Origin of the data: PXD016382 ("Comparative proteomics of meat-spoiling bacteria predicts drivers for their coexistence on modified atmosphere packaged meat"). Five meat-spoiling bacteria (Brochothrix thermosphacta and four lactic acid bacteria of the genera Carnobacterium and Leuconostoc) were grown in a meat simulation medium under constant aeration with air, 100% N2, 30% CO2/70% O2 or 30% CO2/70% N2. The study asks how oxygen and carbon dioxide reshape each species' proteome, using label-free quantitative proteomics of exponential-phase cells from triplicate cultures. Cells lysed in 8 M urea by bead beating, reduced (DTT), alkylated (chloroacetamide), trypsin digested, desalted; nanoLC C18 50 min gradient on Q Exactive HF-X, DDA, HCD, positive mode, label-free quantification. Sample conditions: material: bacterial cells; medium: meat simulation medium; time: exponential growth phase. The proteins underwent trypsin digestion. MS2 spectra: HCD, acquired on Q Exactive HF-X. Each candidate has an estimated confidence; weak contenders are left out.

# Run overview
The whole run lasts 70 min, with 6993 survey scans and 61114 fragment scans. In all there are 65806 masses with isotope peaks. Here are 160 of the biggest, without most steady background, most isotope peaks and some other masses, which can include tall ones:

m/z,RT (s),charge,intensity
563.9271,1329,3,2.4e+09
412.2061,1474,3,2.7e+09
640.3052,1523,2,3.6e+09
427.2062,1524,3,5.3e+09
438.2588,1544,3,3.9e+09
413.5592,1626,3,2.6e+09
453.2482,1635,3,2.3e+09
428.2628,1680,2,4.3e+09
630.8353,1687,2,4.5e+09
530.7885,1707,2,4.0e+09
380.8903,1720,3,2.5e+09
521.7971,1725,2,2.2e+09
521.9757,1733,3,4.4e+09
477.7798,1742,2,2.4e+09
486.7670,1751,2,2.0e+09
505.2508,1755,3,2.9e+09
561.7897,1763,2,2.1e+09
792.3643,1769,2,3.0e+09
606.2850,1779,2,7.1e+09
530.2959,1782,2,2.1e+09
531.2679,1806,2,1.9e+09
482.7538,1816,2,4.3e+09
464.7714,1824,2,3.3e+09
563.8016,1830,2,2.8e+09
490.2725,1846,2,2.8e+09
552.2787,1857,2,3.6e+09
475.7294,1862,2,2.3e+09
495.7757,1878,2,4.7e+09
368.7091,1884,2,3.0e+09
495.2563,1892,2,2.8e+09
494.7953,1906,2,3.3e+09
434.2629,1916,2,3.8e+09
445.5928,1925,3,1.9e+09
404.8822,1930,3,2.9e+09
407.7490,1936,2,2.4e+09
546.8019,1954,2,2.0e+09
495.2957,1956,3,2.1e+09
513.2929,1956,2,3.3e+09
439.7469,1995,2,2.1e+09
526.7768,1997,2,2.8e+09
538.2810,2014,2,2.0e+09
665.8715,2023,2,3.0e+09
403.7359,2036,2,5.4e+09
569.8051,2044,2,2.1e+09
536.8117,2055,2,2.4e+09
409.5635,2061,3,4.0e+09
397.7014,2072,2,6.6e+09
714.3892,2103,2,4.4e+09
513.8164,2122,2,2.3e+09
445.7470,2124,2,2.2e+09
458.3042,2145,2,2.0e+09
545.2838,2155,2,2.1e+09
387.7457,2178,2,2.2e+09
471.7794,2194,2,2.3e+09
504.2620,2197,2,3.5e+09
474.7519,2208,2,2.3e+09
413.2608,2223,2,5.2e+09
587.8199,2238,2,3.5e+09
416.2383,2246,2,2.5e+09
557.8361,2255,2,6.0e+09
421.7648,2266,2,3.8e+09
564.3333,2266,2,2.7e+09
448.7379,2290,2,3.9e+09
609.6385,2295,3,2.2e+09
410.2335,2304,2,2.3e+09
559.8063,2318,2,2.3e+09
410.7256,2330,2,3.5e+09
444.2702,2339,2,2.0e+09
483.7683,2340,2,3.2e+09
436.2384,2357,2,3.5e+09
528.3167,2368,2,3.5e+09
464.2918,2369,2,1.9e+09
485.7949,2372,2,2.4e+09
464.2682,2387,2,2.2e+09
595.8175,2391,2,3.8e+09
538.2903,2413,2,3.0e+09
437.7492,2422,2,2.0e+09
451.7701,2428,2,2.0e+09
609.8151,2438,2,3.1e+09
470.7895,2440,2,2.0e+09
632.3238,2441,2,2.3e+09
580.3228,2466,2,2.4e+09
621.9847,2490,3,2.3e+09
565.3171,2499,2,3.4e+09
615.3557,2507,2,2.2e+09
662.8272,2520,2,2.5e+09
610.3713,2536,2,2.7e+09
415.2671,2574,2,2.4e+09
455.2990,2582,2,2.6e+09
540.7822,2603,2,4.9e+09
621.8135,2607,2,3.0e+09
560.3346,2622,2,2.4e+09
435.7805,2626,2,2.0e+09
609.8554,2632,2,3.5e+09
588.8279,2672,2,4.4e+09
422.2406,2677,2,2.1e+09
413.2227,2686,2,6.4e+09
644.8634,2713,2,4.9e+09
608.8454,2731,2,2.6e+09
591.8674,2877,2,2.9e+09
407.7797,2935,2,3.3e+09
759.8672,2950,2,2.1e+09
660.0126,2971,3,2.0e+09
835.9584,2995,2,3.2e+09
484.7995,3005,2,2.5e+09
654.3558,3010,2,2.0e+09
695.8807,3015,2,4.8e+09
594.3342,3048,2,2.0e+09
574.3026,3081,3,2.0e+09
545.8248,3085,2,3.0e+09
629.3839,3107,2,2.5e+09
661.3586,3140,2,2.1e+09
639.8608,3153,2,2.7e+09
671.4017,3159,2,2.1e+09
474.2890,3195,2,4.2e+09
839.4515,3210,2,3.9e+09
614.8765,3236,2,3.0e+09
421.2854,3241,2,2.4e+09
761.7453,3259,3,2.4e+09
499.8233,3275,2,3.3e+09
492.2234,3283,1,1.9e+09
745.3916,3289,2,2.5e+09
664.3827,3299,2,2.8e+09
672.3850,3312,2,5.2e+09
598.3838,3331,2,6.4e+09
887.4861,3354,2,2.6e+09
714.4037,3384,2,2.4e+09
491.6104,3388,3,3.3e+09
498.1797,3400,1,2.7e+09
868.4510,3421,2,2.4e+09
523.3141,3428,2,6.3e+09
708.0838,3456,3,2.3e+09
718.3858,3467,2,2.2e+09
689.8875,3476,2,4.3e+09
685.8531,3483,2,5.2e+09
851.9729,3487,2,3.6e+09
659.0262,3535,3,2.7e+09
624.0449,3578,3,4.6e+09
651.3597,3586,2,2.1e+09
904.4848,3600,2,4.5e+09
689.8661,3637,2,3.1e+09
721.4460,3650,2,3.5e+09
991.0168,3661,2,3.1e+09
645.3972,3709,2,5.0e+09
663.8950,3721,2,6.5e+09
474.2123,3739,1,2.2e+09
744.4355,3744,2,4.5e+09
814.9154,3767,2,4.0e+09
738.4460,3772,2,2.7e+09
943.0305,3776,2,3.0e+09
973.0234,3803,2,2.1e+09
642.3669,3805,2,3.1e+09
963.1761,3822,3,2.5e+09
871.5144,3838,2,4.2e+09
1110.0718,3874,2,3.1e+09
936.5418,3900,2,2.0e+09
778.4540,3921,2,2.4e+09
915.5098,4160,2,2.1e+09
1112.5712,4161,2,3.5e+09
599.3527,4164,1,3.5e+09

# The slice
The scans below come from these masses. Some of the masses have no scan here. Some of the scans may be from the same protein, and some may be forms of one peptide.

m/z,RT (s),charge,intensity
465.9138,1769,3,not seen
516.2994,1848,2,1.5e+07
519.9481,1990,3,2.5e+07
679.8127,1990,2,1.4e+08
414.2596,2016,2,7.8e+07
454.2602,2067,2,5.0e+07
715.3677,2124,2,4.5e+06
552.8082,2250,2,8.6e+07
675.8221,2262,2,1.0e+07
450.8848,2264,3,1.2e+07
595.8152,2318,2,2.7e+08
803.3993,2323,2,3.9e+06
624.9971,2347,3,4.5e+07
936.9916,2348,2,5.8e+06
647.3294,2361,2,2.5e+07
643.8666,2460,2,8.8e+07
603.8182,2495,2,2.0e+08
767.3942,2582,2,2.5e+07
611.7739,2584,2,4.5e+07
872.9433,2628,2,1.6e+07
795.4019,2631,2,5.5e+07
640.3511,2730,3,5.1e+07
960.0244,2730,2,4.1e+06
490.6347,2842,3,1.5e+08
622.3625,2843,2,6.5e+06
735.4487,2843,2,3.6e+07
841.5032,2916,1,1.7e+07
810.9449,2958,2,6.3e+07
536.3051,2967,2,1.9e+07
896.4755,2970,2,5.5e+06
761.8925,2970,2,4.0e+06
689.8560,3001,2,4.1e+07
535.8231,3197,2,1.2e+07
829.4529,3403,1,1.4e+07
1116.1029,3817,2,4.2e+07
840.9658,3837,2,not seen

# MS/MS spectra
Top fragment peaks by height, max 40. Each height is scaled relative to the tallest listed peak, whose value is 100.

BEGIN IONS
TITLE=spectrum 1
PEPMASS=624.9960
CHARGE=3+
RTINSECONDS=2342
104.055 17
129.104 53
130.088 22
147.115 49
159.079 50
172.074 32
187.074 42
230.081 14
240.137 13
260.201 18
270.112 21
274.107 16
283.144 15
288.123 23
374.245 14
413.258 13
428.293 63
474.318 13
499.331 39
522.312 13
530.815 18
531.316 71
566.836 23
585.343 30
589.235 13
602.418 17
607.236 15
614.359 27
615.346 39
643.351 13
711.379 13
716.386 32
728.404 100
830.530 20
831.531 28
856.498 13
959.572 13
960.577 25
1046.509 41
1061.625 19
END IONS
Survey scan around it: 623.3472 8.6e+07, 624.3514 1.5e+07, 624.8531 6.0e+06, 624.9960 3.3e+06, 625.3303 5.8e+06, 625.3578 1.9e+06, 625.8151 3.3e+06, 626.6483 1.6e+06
Peak identities:
147.12 y1 +K
260.20 y2 +L
428.29 y4 +PA
499.33 y5 +A
614.36 y6 +D
728.40 y7 +N
413.26 b4
585.34 b6 +TA
716.39 b7 +M
1046.51 b11
129.10 y1-18
130.09 y1-17
711.38 y7-17
283.14 b3-17
159.08 int(TG)
172.07 int(GN)
187.07 int(DA)
230.08 int(ND)
240.14 int(APA)
274.11 int(TGD)
104.06 imm(M)
First choice: KGNITAMTGDGVNDAPALK, 99%

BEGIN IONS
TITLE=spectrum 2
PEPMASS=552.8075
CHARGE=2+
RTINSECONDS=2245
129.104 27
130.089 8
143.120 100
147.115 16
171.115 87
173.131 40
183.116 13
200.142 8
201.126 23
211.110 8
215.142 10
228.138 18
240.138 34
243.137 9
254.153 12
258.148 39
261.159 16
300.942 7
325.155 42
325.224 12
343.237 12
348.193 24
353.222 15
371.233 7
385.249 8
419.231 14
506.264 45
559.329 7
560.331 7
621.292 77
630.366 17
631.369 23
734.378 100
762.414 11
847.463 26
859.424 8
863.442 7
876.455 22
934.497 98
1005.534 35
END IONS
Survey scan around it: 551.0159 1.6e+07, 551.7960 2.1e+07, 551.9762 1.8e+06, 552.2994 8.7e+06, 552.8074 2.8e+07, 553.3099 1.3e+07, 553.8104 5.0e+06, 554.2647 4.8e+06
Peak identities:
147.12 y1 +K
261.16 y2 +N
348.19 y3 +S
419.23 y4 +A
506.26 y5 +S
621.29 y6 +D
734.38 y7 +L
847.46 y8 +L
934.50 y9 +S
1005.53 y10 +A
171.12 b2 +VA
258.15 b3 +S
371.23 b4 +L
129.10 y1-18
130.09 y1-17
240.14 b3-18
353.22 b4-18
143.12 a2
343.24 a4
173.13 int(SL-28)
183.12 int(SL-18)
201.13 int(SL)
385.25 int(ASLL)
First choice: VASLLDSASNK, 99%

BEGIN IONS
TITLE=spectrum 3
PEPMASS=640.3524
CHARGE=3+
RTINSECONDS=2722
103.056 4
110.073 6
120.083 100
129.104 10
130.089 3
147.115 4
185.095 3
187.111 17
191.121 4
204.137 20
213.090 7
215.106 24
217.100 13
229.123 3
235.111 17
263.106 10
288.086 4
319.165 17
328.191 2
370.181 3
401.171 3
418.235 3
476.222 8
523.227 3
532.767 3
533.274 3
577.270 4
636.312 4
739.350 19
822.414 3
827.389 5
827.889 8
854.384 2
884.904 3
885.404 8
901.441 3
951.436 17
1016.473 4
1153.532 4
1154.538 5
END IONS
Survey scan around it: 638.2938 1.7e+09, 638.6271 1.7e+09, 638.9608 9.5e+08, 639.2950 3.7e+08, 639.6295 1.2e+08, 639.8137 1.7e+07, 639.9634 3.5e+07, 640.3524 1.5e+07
Peak identities:
147.12 y1 +K
523.23 y4 +C(cam)TD
636.31 y5 +I
822.41 y7 +SV
130.09 y1-17
First choice: KLPAVETLGSTSVIC(cam)TDK, 60%

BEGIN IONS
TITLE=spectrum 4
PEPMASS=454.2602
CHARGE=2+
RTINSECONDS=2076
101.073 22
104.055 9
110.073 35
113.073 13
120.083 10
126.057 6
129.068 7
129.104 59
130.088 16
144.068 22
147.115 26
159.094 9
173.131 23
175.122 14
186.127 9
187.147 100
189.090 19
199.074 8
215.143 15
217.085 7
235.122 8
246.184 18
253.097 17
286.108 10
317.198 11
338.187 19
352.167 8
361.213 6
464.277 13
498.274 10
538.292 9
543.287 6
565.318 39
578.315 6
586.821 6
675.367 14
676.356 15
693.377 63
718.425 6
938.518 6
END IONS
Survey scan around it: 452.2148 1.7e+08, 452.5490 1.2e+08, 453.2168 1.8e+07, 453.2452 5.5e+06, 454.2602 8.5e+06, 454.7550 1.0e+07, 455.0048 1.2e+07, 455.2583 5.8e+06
Peak identities:
175.12 y1 +R
317.20 y3 +AA
565.32 y5 +TF
693.38 y6 +Q
215.14 b2 +TL
675.37 y6-18
676.36 y6-17
338.19 y6-18^2
187.15 a2
101.07 imm(Q)
120.08 imm(F)
First choice: TLQTFAAR, 99%

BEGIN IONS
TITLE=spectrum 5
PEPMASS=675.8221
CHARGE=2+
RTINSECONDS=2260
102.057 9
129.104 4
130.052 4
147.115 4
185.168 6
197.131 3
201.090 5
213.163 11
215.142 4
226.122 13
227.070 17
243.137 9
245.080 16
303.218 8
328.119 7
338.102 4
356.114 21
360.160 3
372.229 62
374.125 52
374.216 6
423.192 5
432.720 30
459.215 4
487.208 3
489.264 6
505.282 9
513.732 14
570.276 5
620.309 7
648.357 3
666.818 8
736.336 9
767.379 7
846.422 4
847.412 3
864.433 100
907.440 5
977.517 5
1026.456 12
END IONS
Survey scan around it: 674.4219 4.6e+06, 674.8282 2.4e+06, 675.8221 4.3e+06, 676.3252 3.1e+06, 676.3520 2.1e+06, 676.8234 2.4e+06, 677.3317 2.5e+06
Peak identities:
147.12 y1 +K
303.22 y2 +R
505.28 y4 +SD
620.31 y5 +D
767.38 y6 +F
864.43 y7 +P
432.72 y7^2
977.52 y8 +L
489.26 y8^2
245.08 b2 +ED
374.13 b3 +E
487.21 b4 +L
129.10 y1-18
846.42 y7-18
847.41 y7-17
227.07 b2-18
356.11 b3-18
102.06 a1
459.22 a4
666.82 prec-18^2
215.14 int(EL-28)
243.14 int(EL)
360.16 int(PFD)
First choice: EDELPFDSDRK, 99%

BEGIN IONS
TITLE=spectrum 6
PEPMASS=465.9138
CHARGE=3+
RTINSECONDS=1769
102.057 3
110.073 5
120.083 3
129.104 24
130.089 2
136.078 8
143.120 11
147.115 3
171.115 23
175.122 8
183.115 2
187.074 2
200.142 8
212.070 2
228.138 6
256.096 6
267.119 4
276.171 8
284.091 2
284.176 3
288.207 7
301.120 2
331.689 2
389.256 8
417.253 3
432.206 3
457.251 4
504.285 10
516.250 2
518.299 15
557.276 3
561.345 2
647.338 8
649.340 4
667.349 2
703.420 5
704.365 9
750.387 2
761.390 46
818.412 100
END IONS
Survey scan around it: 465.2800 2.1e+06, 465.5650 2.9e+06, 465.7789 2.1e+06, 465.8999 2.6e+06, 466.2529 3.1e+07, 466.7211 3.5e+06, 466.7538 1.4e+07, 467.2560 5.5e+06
Peak identities:
147.12 y1 +K
284.18 y2 +H
557.28 y5 +TGD
110.07 imm(H)
First choice: AGIHTVM(ox)ITGDHK, 90%

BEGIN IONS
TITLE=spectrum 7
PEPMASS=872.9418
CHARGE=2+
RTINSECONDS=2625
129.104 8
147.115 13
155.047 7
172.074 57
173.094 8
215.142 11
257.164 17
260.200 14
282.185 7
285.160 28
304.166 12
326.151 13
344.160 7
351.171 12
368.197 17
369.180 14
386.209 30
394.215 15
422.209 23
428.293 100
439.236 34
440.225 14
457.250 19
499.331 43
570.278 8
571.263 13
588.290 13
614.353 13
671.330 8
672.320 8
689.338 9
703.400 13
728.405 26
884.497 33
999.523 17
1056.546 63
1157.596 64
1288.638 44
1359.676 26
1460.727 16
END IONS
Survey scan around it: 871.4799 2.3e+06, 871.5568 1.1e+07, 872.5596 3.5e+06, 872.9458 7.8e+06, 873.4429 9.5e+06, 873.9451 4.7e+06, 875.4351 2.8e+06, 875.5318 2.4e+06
Compared with scan 1, this peptide measures about 128.10 Da lighter. Recurring here: that scan's y1, y2, y4, y5, y6 and y7. Shifted by that mass: that scan's b4 to 285.16 (b3 here), b6 to 457.25 (b5 here), b7 to 588.29 (b6 here).
Peak identities:
147.12 y1 +K
260.20 y2 +L
428.29 y4 +PA
499.33 y5 +A
614.35 y6 +D
728.41 y7 +N
884.50 y9 +GV
999.52 y10 +D
1056.55 y11 +G
1157.60 y12 +T
1288.64 y13 +M
1359.68 y14 +A
1460.73 y15 +T
172.07 b2 +GN
285.16 b3 +I
386.21 b4 +T
457.25 b5 +A
588.29 b6 +M
689.34 b7 +T
129.10 y1-18
155.05 b2-17
368.20 b4-18
369.18 b4-17
439.24 b5-18
440.23 b5-17
570.28 b6-18
571.26 b6-17
671.33 b7-18
257.16 a3
173.09 int(TA)
215.14 int(IT)
282.19 int(PAL)
First choice: GNITAMTGDGVNDAPALK, 99%

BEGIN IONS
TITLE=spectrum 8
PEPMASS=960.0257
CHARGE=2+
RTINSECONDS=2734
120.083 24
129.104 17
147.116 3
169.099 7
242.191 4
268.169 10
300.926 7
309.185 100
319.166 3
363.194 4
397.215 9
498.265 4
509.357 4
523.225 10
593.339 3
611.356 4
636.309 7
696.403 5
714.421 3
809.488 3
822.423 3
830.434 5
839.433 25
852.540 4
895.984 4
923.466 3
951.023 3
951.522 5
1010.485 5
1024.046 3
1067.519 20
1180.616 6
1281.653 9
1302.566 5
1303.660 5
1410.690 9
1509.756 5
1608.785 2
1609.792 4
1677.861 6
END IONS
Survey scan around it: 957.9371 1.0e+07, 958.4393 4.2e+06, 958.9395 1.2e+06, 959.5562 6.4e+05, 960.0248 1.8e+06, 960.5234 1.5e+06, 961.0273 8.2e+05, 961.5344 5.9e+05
Peak identities:
147.12 y1 +K
363.19 y3 +TD
523.23 y4 +C(cam)
636.31 y5 +I
822.42 y7 +SV
923.47 y8 +T
1010.49 y9 +S
1067.52 y10 +G
1180.62 y11 +L
1281.65 y12 +T
1410.69 y13 +E
1509.76 y14 +V
1677.86 y16 +PA
839.43 y16^2
895.98 y17^2 +L
242.19 b2 +KL
509.36 b5 +PAV
852.54 b8 +ETL
129.10 y1-18
830.43 y16-18^2
951.02 prec-18^2
951.52 prec-17^2
268.17 int(PAV)
397.22 int(PAVE)
498.27 int(PAVET)
First choice: KLPAVETLGSTSVIC(cam)TDK, 99%

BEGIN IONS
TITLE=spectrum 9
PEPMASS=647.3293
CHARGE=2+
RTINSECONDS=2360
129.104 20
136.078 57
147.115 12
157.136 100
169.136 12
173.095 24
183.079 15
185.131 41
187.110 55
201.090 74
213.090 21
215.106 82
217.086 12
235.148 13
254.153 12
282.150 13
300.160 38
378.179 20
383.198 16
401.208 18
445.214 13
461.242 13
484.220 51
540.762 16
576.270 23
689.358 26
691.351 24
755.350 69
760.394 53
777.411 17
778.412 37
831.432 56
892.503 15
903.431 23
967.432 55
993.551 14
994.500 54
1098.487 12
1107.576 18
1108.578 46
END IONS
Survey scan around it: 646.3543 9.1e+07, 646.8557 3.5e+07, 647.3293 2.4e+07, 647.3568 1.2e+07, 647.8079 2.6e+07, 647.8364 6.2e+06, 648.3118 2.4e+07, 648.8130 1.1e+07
Peak identities:
147.12 y1 +K
461.24 y4 +EAN
576.27 y5 +D
689.36 y6 +I
760.39 y7 +A
831.43 y8 +A
994.50 y9 +Y
201.09 b2 +EA
300.16 b3 +V
129.10 y1-18
183.08 b2-18
282.15 b3-18
445.21 b4-18
173.10 a2
136.08 imm(Y)
First choice: EAVYAAIDEANK, 99%

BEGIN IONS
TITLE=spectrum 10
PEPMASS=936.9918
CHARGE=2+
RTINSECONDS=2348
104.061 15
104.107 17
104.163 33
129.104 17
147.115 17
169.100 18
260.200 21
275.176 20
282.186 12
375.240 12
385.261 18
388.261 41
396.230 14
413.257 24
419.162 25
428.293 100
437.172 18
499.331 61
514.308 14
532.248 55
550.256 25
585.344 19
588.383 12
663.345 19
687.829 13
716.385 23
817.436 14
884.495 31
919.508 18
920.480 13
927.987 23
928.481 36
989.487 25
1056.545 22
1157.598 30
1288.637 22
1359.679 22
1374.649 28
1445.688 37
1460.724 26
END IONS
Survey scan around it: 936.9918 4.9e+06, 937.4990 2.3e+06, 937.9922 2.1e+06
Same neutral mass as scan 1, in a different charge state and at about the same time. Shared peaks include that scan's b4, b6, b7, y1, y2, y4 and y5.
Peak identities:
147.12 y1 +K
260.20 y2 +L
428.29 y4 +PA
499.33 y5 +A
884.50 y9
1056.55 y11 +GD
1157.60 y12 +T
1288.64 y13 +M
1359.68 y14 +A
1460.72 y15 +T
413.26 b4
514.31 b5 +T
585.34 b6 +A
716.39 b7 +M
817.44 b8 +T
989.49 b10 +GD
1374.65 b14
687.83 b14^2
1445.69 b15 +A
129.10 y1-18
169.10 b2-17
396.23 b4-17
385.26 a4
927.99 prec-18^2
928.48 prec-17^2
282.19 int(PAL)
First choice: KGNITAMTGDGVNDAPALK, 99%

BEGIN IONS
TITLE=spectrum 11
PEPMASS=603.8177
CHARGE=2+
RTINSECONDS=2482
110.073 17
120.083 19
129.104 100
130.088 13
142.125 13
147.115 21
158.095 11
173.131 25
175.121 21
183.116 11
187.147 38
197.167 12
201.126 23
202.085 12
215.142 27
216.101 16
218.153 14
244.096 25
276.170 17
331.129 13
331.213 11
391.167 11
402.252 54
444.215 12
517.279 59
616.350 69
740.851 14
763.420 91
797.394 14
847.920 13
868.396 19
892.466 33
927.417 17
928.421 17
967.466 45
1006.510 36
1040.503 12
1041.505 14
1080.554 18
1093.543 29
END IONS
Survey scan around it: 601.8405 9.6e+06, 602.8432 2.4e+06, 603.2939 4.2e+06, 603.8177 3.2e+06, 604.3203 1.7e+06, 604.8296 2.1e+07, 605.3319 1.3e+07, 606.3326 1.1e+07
Peak identities:
175.12 y1 +R
331.21 y3 +GV
402.25 y4 +A
517.28 y5 +D
616.35 y6 +V
763.42 y7 +F
892.47 y8 +E
1006.51 y9 +N
1093.54 y10 +S
201.13 b2 +LS
444.22 b4 +NE
158.10 y1-17
183.12 b2-18
173.13 a2
202.09 int(SN)
216.10 int(NE-28)
244.10 int(NE)
331.13 int(SNE)
391.17 int(NEF)
120.08 imm(F)
First choice: LSNEFVDAGVR, 99%

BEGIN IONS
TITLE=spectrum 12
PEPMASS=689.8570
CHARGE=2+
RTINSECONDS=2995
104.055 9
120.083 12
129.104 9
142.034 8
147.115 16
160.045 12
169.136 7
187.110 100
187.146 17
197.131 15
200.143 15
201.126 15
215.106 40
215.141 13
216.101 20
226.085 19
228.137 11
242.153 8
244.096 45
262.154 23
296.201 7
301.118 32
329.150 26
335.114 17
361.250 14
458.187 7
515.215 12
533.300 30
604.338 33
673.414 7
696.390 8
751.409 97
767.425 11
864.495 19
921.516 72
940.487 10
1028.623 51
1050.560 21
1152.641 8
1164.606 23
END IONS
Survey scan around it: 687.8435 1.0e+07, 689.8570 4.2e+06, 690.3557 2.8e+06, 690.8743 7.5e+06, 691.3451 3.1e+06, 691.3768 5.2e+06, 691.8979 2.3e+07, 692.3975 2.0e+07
Peak identities:
147.12 y1 +K
361.25 y3 +TL
533.30 y5 +GD
604.34 y6 +A
751.41 y7 +F
864.50 y8 +I
921.52 y9 +G
1050.56 y10 +E
1164.61 y11 +N
215.11 b2 +DV
329.15 b3 +N
515.22 b5 +EG
129.10 y1-18
187.11 a2
187.15 int(TL-28)
197.13 int(TL-18)
215.14 int(TL)
216.10 int(NE-28)
226.09 int(NE-18)
244.10 int(NE)
301.12 int(NEG)
120.08 imm(F)
First choice: DVNEGIFAGDTLK, 99%

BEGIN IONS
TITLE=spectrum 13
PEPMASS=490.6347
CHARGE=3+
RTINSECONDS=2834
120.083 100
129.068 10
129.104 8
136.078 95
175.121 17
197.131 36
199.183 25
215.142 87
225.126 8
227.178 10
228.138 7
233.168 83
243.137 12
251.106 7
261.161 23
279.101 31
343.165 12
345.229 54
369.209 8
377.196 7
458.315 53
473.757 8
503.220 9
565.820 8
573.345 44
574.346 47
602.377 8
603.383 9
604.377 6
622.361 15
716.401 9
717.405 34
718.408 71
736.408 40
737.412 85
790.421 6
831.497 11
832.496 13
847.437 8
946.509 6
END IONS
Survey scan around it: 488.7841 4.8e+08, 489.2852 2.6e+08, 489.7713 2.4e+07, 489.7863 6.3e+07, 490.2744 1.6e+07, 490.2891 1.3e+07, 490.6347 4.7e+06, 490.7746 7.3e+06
Peak identities:
175.12 y1 +R
847.44 y7
946.51 y8 +V
473.76 y8^2
565.82 y10^2 +AI
622.36 y11^2 +L
227.18 b2 +LI
199.18 a2
First choice: LILAIVQDKDSVR, 90%

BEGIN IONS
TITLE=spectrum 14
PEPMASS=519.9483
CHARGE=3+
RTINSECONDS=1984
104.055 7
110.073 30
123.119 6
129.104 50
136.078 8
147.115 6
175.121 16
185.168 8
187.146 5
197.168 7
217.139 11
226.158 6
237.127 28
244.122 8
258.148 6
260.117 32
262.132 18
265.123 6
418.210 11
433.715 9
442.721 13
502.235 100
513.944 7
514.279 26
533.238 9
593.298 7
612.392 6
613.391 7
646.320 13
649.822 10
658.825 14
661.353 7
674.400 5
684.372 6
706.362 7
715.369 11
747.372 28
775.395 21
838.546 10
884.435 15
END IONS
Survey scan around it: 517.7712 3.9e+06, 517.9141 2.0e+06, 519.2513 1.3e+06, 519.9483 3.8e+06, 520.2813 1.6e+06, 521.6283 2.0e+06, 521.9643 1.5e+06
Peak identities:
175.12 y1 +R
418.21 y3 +NE
533.24 y4 +D
646.32 y5 +I
747.37 y6 +T
884.44 y7 +H
442.72 y7^2
658.83 y11^2
715.37 y12^2 +L
674.40 b6
433.72 y7-18^2
649.82 y11-18^2
706.36 y12-18^2
513.94 prec-18^3
104.06 imm(M)
110.07 imm(H)
First choice: KLMSTIHTIDNER, 99%

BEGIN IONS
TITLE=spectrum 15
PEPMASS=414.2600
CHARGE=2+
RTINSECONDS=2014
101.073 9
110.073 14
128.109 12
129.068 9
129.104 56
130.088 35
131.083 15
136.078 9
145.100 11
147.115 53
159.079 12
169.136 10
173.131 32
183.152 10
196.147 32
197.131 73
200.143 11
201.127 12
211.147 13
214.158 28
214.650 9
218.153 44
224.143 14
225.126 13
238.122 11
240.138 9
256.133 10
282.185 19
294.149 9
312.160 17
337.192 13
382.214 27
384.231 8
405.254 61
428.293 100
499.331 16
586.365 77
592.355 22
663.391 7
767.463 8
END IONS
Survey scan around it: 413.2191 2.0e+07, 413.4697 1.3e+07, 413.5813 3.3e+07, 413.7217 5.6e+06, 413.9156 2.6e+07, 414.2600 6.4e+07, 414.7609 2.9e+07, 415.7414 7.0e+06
Peak identities:
147.12 y1 +K
218.15 y2 +A
428.29 y4 +PL
214.65 y4^2
499.33 y5 +A
586.37 y6 +S
129.10 y1-18
130.09 y1-17
200.14 y2-18
201.13 y2-17
224.14 b2-18
225.13 b2-17
312.16 b3-17
382.21 b4-18
592.36 b6-18
663.39 b7-18
101.07 a1
214.16 a2
405.25 prec-18^2
131.08 int(SA-28)
159.08 int(SA)
183.15 int(PL-28)
211.15 int(PL)
238.12 int(SAP-18)
256.13 int(SAP)
282.19 int(APL)
First choice: QLSAPLAK, 99%

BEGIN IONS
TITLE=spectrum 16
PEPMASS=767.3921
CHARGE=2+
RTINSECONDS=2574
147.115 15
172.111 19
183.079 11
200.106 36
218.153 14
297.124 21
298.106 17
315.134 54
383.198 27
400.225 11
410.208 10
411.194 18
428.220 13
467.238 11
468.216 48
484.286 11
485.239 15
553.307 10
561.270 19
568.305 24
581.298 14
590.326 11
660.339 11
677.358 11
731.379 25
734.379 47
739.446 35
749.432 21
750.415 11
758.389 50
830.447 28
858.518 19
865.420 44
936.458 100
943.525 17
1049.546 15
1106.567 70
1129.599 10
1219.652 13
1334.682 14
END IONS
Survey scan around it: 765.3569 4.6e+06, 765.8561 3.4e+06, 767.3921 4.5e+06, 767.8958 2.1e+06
Peak identities:
147.12 y1 +K
218.15 y2 +A
590.33 y6
677.36 y7 +S
734.38 y8 +G
865.42 y9 +M
936.46 y10 +A
1049.55 y11 +I
1106.57 y12 +G
1219.65 y13 +I
1334.68 y14 +D
200.11 b2 +QA
315.13 b3 +D
428.22 b4 +I
485.24 b5 +G
183.08 b2-17
297.12 b3-18
298.11 b3-17
410.21 b4-18
411.19 b4-17
468.22 b5-17
581.30 b6-17
172.11 a2
400.23 a4
758.39 prec-18^2
First choice: QADIGIAMGSGTDVAK, 99%

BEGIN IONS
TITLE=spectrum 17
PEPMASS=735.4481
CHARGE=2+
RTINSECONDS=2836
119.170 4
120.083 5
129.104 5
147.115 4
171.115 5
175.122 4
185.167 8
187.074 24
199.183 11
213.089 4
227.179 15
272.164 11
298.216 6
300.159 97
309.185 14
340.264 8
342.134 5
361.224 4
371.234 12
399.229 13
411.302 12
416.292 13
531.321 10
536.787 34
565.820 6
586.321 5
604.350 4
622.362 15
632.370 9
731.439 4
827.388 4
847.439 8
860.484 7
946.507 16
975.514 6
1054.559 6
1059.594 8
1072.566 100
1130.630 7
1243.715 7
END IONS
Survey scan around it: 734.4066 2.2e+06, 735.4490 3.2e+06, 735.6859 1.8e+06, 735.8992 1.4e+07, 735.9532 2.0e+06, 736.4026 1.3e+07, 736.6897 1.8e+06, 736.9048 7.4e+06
Same neutral mass as scan 13, in a different charge state and at about the same time. Shared peaks include scan 13's b2, y1, y7, y8, y10^2 and y11^2.
Peak identities:
175.12 y1 +R
361.22 y3 +SV
604.35 y5 +KD
847.44 y7 +QD
946.51 y8 +V
1059.59 y9 +I
1130.63 y10 +A
565.82 y10^2
1243.72 y11 +L
622.36 y11^2
227.18 b2 +LI
340.26 b3 +L
411.30 b4 +A
199.18 a2
298.22 int(ILA)
First choice: LILAIVQDKDSVR, 99%

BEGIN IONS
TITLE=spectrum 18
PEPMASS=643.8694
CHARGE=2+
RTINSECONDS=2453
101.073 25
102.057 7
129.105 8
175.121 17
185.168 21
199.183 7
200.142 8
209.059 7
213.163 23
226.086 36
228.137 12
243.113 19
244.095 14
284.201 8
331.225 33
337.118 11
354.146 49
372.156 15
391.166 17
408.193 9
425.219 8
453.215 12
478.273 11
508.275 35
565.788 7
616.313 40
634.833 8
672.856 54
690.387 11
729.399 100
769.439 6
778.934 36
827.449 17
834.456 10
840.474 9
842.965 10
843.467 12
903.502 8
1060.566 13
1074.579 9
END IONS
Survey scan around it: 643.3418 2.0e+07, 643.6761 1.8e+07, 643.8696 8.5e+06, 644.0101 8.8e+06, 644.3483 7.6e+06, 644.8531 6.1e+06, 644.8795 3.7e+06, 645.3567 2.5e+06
Peak identities:
478.27 y4
769.44 y6 +YK
840.47 y7 +A
1074.58 y9 +AY
213.16 b2 +VL
284.20 b3 +A
129.11 y1-18
185.17 a2
First choice: VLAYAYKPFSK, 90%

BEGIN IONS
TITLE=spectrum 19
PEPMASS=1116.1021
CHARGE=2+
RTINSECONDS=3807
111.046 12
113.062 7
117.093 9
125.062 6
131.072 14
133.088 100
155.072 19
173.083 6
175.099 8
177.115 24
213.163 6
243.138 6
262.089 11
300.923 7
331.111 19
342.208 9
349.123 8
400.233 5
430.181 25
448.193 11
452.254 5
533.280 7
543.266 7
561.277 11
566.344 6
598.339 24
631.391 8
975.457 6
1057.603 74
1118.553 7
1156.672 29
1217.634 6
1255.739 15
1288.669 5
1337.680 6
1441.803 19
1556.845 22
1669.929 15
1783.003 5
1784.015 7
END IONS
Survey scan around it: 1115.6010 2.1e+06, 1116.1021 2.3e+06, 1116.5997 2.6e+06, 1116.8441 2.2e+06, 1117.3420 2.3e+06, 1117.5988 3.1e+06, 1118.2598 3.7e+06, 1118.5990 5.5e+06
Peak identities:
631.39 y5
1057.60 y9
1156.67 y10 +V
1255.74 y11 +V
1441.80 y13 +GE
1556.85 y14 +D
1669.93 y15 +L
1783.00 y16 +L
262.09 b2 +C(cam)T
349.12 b3 +S
448.19 b4 +V
561.28 b5 +L
975.46 b9
331.11 b3-18
430.18 b4-18
543.27 b5-18
533.28 a5
213.16 int(VL)
243.14 int(EL)
342.21 int(LLD)
1784.02 y16+i
First choice: C(cam)TSVLLDGEVVPLTDELLTR isolated at M+1, 90%

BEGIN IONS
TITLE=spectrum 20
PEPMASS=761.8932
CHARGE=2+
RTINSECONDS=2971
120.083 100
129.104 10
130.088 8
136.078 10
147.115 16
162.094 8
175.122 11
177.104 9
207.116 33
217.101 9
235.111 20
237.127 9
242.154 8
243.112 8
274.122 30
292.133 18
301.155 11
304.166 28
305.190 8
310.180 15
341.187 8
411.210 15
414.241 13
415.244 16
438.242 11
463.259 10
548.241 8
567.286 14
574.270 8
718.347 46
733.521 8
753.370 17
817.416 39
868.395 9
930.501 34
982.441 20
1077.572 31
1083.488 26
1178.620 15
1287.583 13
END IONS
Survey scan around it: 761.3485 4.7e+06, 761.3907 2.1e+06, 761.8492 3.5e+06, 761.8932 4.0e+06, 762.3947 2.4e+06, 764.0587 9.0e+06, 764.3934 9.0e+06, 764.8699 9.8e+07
Peak identities:
175.12 y1 +R
304.17 y2 +E
548.24 y4 +ED
718.35 y6 +GI
817.42 y7 +V
930.50 y8 +I
1077.57 y9 +F
1178.62 y10 +T
243.11 b3 +AGN
574.27 b6-18
463.26 int(TTFI)
120.08 imm(F)
First choice: AGNTTFIVGIEDER isolated at M+1, 99%

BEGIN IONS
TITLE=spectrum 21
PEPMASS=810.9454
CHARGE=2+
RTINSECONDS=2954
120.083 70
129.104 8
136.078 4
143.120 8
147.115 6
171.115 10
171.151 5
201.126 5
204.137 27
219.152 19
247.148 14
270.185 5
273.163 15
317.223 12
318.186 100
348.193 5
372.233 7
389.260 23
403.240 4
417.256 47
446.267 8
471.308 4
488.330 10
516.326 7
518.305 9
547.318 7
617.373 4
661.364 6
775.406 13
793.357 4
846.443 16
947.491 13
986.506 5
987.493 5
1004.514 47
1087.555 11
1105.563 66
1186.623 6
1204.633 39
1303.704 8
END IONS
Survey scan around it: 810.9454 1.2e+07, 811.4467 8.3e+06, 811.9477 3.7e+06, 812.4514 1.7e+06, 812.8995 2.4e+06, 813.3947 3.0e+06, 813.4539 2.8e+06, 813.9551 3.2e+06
Peak identities:
147.12 y1 +K
204.14 y2 +G
317.22 y3 +I
446.27 y4 +E
547.32 y5 +T
661.36 y6 +N
775.41 y7 +N
846.44 y8 +A
947.49 y9 +T
1004.51 y10 +G
1105.56 y11 +T
1204.63 y12 +V
1303.70 y13 +V
171.12 b2 +GL
318.19 b3 +F
417.26 b4 +V
516.33 b5 +V
617.37 b6 +T
129.10 y1-18
986.51 y10-18
987.49 y10-17
1087.56 y11-18
1186.62 y12-18
143.12 a2
389.26 a4
488.33 a5
201.13 int(VT)
219.15 int(FV-28)
247.15 int(FV)
120.08 imm(F)
First choice: GLFVVTGTANNTEIGK, 99%

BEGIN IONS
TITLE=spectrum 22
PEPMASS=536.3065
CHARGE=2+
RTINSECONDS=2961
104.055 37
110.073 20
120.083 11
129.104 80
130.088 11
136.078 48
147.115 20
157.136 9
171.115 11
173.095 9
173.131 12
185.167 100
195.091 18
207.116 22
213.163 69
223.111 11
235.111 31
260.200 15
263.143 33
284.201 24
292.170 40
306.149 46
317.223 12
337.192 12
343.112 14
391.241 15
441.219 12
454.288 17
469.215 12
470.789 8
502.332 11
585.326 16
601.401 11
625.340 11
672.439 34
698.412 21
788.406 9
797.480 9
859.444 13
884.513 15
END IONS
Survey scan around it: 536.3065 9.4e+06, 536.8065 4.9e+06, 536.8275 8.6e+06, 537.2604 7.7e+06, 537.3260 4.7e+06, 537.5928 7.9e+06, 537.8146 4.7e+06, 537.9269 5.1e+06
Against scan 18, this peptide measures about 215.13 Da lighter. Recurring here: that scan's b2 and b3. Shifted by that mass: that scan's y4 to 263.14 (y2 here), y7 to 625.34 (y5 here), y9 to 859.44 (y7 here).
Peak identities:
263.14 y2 +PF
391.24 y3 +K
625.34 y5 +AY
788.41 y6 +Y
859.44 y7 +A
213.16 b2 +VL
284.20 b3 +A
185.17 a2
306.15 int(AYA)
469.22 int(AYAY)
120.08 imm(F)
136.08 imm(Y)
First choice: VLAYAYKPF, 99%

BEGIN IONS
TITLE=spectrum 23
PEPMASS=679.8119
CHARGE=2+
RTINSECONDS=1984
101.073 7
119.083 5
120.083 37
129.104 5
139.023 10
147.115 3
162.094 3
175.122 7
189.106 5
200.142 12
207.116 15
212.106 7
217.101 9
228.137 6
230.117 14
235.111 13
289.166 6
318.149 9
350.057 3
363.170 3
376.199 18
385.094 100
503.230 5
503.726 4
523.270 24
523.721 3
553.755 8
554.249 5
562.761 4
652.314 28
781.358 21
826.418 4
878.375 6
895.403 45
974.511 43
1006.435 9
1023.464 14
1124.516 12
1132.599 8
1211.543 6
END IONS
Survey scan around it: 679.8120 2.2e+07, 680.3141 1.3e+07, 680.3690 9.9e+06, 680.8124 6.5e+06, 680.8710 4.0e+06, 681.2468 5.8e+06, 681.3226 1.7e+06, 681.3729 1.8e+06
Peak identities:
175.12 y1 +R
289.17 y2 +N
376.20 y3 +S
523.27 y4 +F
652.31 y5 +E
781.36 y6 +E
895.40 y7 +N
1023.46 y8 +Q
1124.52 y9 +T
562.76 y9^2
1211.54 y10 +S
235.11 b2 +FS
878.38 y7-17
1006.44 y8-17
503.23 y8-18^2
503.73 y8-17^2
553.76 y9-18^2
554.25 y9-17^2
217.10 b2-18
318.15 b3-18
207.12 a2
212.11 int(TQ-18)
230.12 int(TQ)
101.07 imm(Q)
120.08 imm(F)
First choice: FSTQNEEFSNR, 99%

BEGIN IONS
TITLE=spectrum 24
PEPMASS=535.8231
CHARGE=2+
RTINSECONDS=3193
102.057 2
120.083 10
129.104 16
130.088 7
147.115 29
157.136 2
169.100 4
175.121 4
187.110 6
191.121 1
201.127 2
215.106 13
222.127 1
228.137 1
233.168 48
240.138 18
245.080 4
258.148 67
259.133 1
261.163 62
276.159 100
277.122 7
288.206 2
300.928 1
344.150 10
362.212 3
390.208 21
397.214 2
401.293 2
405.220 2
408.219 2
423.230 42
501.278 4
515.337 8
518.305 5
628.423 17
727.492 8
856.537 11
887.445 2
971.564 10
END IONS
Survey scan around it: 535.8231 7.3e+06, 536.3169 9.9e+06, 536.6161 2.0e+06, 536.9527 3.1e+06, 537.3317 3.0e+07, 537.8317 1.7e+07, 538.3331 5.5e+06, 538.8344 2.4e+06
Peak identities:
175.12 y1 +R
288.21 y2 +I
401.29 y3 +L
515.34 y4 +N
628.42 y5 +L
727.49 y6 +V
856.54 y7 +E
971.56 y8 +D
215.11 b2 +VD
344.15 b3 +E
187.11 a2
102.06 imm(E)
First choice: VDEVLNLIR, 99%

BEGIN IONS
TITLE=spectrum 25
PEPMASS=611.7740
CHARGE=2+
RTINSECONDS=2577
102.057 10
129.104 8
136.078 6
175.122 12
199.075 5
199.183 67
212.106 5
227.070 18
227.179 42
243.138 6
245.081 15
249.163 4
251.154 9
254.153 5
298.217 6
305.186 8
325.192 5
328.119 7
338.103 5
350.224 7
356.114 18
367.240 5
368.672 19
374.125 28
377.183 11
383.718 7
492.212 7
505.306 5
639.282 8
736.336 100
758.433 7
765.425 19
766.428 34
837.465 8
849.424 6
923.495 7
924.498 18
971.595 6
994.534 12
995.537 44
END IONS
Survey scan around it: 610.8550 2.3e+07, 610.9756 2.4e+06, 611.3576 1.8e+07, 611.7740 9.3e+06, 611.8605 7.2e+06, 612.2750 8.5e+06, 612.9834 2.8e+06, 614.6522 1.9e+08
Relative to scan 5, the neutral mass is about 128.10 Da lighter. Shared peaks include that scan's b2 and b3. Moved by the same mass: that scan's y2 to 175.12 (y1 here), y4 to 377.18 (y3 here), y5 to 492.21 (y4 here), y6 to 639.28 (y5 here), y7 to 736.34 (y6 here).
Peak identities:
175.12 y1 +R
377.18 y3 +SD
492.21 y4 +D
639.28 y5 +F
736.34 y6 +P
368.67 y6^2
849.42 y7 +L
245.08 b2 +ED
374.13 b3 +E
227.07 b2-18
356.11 b3-18
102.06 a1
243.14 int(EL)
First choice: EDELPFDSDR, 99%
Likely co-fragmented peptide: LLASAPYSISAK (2+), giving b2 227.18, b3 298.22, y3 305.19, y5 505.31, y7 765.43, y9 923.50, y10 994.53

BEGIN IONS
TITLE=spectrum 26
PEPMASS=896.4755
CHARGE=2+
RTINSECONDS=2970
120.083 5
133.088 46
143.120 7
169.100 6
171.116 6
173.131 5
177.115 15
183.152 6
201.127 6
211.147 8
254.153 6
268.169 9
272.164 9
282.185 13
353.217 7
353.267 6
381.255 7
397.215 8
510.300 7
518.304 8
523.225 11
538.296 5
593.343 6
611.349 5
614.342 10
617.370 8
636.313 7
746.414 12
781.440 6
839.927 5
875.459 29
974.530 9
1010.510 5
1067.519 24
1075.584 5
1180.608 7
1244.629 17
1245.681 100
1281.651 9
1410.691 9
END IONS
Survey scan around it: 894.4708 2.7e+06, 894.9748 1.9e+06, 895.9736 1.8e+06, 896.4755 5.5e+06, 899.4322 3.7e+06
Peak identities:
523.23 y4
636.31 y5 +I
1067.52 y10
1180.61 y11 +L
1281.65 y12 +T
1410.69 y13 +E
211.15 b2 +LP
282.19 b3 +A
381.26 b4 +V
510.30 b5 +E
611.35 b6 +T
593.34 b6-18
183.15 a2
254.15 int(TLG-18)
268.17 int(PAV)
272.16 int(TLG)
397.22 int(PAVE)
First choice: LPAVETLGSTSVIC(cam)TDK isolated at M+1, 99%

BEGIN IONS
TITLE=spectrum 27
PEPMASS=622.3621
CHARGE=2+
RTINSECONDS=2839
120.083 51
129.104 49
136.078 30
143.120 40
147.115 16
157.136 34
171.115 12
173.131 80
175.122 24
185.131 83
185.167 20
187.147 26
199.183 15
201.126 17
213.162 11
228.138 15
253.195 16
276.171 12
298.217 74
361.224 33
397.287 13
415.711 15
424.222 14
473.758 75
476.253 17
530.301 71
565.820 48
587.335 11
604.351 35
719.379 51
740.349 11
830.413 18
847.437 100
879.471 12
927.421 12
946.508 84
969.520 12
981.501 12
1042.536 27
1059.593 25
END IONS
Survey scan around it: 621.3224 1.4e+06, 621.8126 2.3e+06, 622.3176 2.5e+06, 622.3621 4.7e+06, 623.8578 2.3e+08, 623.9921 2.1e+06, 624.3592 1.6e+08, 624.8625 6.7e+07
Relative to scan 17, the neutral mass is about 226.17 Da lighter. The two peak together, so the shorter may have broken off the longer in the ion source. Recurring here: scan 17's y1, y3, y5, y7, y8, y9 and y10^2. Moved by the same mass: that scan's b4 to 185.13 (b2 here).
Peak identities:
175.12 y1 +R
361.22 y3 +SV
476.25 y4 +D
604.35 y5 +K
719.38 y6 +D
847.44 y7 +Q
424.22 y7^2
946.51 y8 +V
473.76 y8^2
1059.59 y9 +I
530.30 y9^2
565.82 y10^2 +A
185.13 b2 +LA
298.22 b3 +I
397.29 b4 +V
830.41 y7-17
415.71 y7-17^2
157.14 a2
185.17 int(IV-28)
213.16 int(IV)
228.14 int(VQ)
First choice: LAIVQDKDSVR, 99%

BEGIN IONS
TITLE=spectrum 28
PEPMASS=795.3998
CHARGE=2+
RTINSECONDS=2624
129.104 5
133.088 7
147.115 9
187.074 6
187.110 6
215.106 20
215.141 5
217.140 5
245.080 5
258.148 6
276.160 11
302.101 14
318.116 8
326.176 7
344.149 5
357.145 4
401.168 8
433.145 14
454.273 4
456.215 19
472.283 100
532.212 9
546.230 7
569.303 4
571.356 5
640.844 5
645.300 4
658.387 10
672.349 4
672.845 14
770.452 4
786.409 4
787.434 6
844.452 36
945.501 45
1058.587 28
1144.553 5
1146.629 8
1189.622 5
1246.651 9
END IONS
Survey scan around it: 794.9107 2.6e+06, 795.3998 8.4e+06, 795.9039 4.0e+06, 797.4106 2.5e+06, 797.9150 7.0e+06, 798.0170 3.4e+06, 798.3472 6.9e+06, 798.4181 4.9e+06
Peak identities:
147.12 y1 +K
276.16 y2 +E
472.28 y4 +PV
571.36 y5 +V
658.39 y6 +S
787.43 y7 +E
844.45 y8 +G
945.50 y9 +T
1058.59 y10 +L
1189.62 y11 +M
1246.65 y12 +G
215.11 b2 +VD
344.15 b3 +E
401.17 b4 +G
532.21 b5 +M
645.30 b6 +L
129.10 y1-18
258.15 y2-18
454.27 y4-18
187.11 a2
187.07 int(EG)
215.14 int(LT)
245.08 int(DE)
302.10 int(DEG)
318.12 int(EGM)
326.18 int(PVE)
433.15 int(DEGM)
First choice: VDEGMLTGESVPVEK, 99%

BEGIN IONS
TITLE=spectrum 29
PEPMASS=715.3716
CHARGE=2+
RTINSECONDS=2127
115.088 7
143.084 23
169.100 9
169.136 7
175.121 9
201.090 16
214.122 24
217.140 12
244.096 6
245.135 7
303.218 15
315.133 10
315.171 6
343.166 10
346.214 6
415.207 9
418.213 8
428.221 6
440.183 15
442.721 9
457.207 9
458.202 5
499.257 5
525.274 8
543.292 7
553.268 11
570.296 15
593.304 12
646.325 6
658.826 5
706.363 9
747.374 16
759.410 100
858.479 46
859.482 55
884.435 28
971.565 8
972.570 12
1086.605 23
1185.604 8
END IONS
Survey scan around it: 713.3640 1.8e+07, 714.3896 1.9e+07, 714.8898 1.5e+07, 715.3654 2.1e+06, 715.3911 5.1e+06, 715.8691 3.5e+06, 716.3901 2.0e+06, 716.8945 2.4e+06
Compared with scan 14, the neutral mass is about 128.09 Da lighter. Shared peaks include that scan's y1, y3, y5, y6, y7, y7^2 and y11^2.
Peak identities:
175.12 y1 +R
418.21 y3 +NE
646.33 y5 +ID
747.37 y6 +T
884.44 y7 +H
442.72 y7^2
1185.60 y10 +STI
593.30 y10^2
658.83 y11^2 +M
245.14 b2 +LM
415.21 b4-18
217.14 a2
706.36 prec-18^2
First choice: LMSTIHTIDNER, 99%
Likely co-fragmented peptide: AAAENIVPNTTGAAK (2+), giving b2 143.08, b3 214.12, b4 343.17, y4 346.21, b5 457.21, b6 570.30, y8 759.41, y9 858.48, y10 971.57

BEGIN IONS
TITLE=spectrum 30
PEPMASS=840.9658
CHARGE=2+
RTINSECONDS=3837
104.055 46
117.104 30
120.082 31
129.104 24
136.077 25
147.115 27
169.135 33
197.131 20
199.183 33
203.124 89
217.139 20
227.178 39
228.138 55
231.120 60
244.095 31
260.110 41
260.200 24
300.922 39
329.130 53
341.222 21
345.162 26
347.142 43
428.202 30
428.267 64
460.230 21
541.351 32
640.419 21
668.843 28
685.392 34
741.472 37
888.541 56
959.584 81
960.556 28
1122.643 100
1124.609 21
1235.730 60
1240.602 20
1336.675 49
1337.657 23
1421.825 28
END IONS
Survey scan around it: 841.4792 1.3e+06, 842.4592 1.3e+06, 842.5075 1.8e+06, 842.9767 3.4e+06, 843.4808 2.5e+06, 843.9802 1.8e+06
Peak identities:
428.27 y4
541.35 y5 +L
640.42 y6 +V
741.47 y7 +T
888.54 y8 +F
959.58 y9 +A
1122.64 y10 +Y
1235.73 y11 +L
1421.83 y13 +SV
260.11 b2 +VC(cam)
347.14 b3 +S
329.13 b3-18
428.20 b4-18
460.23 int(C(cam)SVL)
120.08 imm(F)
136.08 imm(Y)
First choice: VC(cam)SVLYAFTVLPGVR, 90%

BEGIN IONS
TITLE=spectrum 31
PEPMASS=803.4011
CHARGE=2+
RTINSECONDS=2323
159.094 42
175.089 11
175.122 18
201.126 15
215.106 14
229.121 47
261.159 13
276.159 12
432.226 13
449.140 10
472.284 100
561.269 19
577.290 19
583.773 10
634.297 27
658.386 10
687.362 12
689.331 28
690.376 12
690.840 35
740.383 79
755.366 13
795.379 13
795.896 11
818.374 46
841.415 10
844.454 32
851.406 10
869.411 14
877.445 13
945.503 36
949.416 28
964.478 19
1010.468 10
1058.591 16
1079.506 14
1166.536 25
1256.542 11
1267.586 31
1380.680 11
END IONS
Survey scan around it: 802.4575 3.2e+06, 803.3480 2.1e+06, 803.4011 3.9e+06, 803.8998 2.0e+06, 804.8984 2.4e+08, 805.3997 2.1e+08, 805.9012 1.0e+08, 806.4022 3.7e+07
Compared with scan 28, this peptide measures about 16.00 Da heavier. The peaks in common include scan 28's b2, y2, y4, y6, y8, y9 and y10.
Peak identities:
276.16 y2 +EK
472.28 y4 +PV
658.39 y6 +SV
844.45 y8 +GE
945.50 y9 +T
1058.59 y10 +L
215.11 b2 +VD
755.37 b8-64
449.14 int(DEGM(ox))
First choice: VDEGM(ox)LTGESVPVEK, 99%

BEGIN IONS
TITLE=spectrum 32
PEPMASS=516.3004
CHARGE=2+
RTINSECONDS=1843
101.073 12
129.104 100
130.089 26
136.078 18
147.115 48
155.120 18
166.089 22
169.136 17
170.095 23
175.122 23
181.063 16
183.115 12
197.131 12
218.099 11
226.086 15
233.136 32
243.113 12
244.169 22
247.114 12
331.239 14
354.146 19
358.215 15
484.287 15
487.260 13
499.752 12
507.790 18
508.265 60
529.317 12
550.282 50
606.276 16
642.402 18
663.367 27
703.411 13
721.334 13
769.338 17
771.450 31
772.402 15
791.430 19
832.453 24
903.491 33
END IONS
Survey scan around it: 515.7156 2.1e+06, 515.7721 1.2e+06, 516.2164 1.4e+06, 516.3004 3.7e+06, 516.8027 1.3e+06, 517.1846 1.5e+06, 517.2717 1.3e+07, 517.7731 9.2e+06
Peak identities:
147.12 y1 +K
331.24 y3 +AL
703.41 y7
832.45 y8 +E
903.49 y9 +A
772.40 b8
129.10 y1-18
130.09 y1-17
183.12 b2-17
507.79 prec-17^2
First choice: KAEGSLDALK, 99%

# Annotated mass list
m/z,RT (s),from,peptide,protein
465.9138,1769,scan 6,AGIHTVM(ox)ITGDHK,Cation-translocating P-type ATPase (A0A2R8A326)
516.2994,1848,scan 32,KAEGSLDALK,Cation-translocating P-type ATPase (A0A2R8A326)
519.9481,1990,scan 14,KLMSTIHTIDNER,Cation-translocating P-type ATPase (A0A2R8A326)
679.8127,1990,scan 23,FSTQNEEFSNR,Cation-translocating P-type ATPase (A0A2R8A326)
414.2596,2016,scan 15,QLSAPLAK,Cation-translocating P-type ATPase (A0A2R8A326)
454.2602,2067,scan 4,TLQTFAAR,Cation-translocating P-type ATPase (A0A2R8A326)
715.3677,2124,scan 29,LMSTIHTIDNER,Cation-translocating P-type ATPase (A0A2R8A326)
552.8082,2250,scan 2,VASLLDSASNK,Cation-translocating P-type ATPase (A0A2R8A326)
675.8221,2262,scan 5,EDELPFDSDRK,Cation-translocating P-type ATPase (A0A2R8A326)
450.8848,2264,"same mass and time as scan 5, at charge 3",EDELPFDSDRK,Cation-translocating P-type ATPase (A0A2R8A326)
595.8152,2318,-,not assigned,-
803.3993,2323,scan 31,VDEGM(ox)LTGESVPVEK,Cation-translocating P-type ATPase (A0A2R8A326)
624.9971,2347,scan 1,KGNITAMTGDGVNDAPALK,Cation-translocating P-type ATPase (A0A2R8A326)
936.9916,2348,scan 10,KGNITAMTGDGVNDAPALK,Cation-translocating P-type ATPase (A0A2R8A326)
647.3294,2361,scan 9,EAVYAAIDEANK,Cation-translocating P-type ATPase (A0A2R8A326)
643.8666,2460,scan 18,VLAYAYKPFSK,Cation-translocating P-type ATPase (A0A2R8A326)
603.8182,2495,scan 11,LSNEFVDAGVR,Cyclic-di-AMP receptor (A0A4R9CJ64)
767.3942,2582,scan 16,QADIGIAMGSGTDVAK,Cation-translocating P-type ATPase (A0A2R8A326)
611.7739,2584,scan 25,EDELPFDSDR,Cation-translocating P-type ATPase (A0A2R8A326)
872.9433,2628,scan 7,GNITAMTGDGVNDAPALK,Cation-translocating P-type ATPase (A0A2R8A326)
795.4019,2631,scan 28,VDEGMLTGESVPVEK,Cation-translocating P-type ATPase (A0A2R8A326)
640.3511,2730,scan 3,KLPAVETLGSTSVIC(cam)TDK (uncertain),"Cation-translocating P-type ATPase (A0A2R8A326), if the peptide is right"
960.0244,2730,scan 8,KLPAVETLGSTSVIC(cam)TDK,Cation-translocating P-type ATPase (A0A2R8A326)
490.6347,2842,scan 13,LILAIVQDKDSVR,Cyclic-di-AMP receptor (A0A4R9CJ64)
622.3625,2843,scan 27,LAIVQDKDSVR,Cyclic-di-AMP receptor (A0A4R9CJ64)
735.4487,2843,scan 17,LILAIVQDKDSVR,Cyclic-di-AMP receptor (A0A4R9CJ64)
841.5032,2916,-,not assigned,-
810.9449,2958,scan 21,GLFVVTGTANNTEIGK,Cation-translocating P-type ATPase (A0A2R8A326)
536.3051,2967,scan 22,VLAYAYKPF,Cation-translocating P-type ATPase (A0A2R8A326)
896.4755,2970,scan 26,LPAVETLGSTSVIC(cam)TDK isolated at M+1,Cation-translocating P-type ATPase (A0A2R8A326)
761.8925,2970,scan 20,AGNTTFIVGIEDER isolated at M+1,Cyclic-di-AMP receptor (A0A4R9CJ64)
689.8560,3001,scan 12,DVNEGIFAGDTLK,Cation-translocating P-type ATPase (A0A2R8A326)
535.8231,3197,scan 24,VDEVLNLIR,Cyclic-di-AMP receptor (A0A4R9CJ64)
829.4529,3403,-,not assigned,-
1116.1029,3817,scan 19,C(cam)TSVLLDGEVVPLTDELLTR isolated at M+1,Cation-translocating P-type ATPase (A0A2R8A326)
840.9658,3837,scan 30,VC(cam)SVLYAFTVLPGVR,Cation-translocating P-type ATPase (A0A2R8A326)

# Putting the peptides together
- Scans 1, 2, 4, 5, 6, 7, 8, 9, 10, 12, 14, 15, 16, 18, 19, 21, 22, 23, 25, 26, 28, 29, 30, 31 and 32: 23 peptides of Cation-translocating P-type ATPase (MX635_01155, A0A2R8A326). These scans cover residues 99-116, 159-173, 202-228, 317-334, 420-442, 457-487, 491-501, 527-551, 612-646, 741-753, 794-801 and 824-838 of its 877 residues. Scan 3 may belong here too.
- Scans 11, 13, 17, 20, 24 and 27: 5 peptides of Cyclic-di-AMP receptor (CKN69_07375, A0A4R9CJ64). These scans cover residues 3-26 and 39-61 of its 109 residues.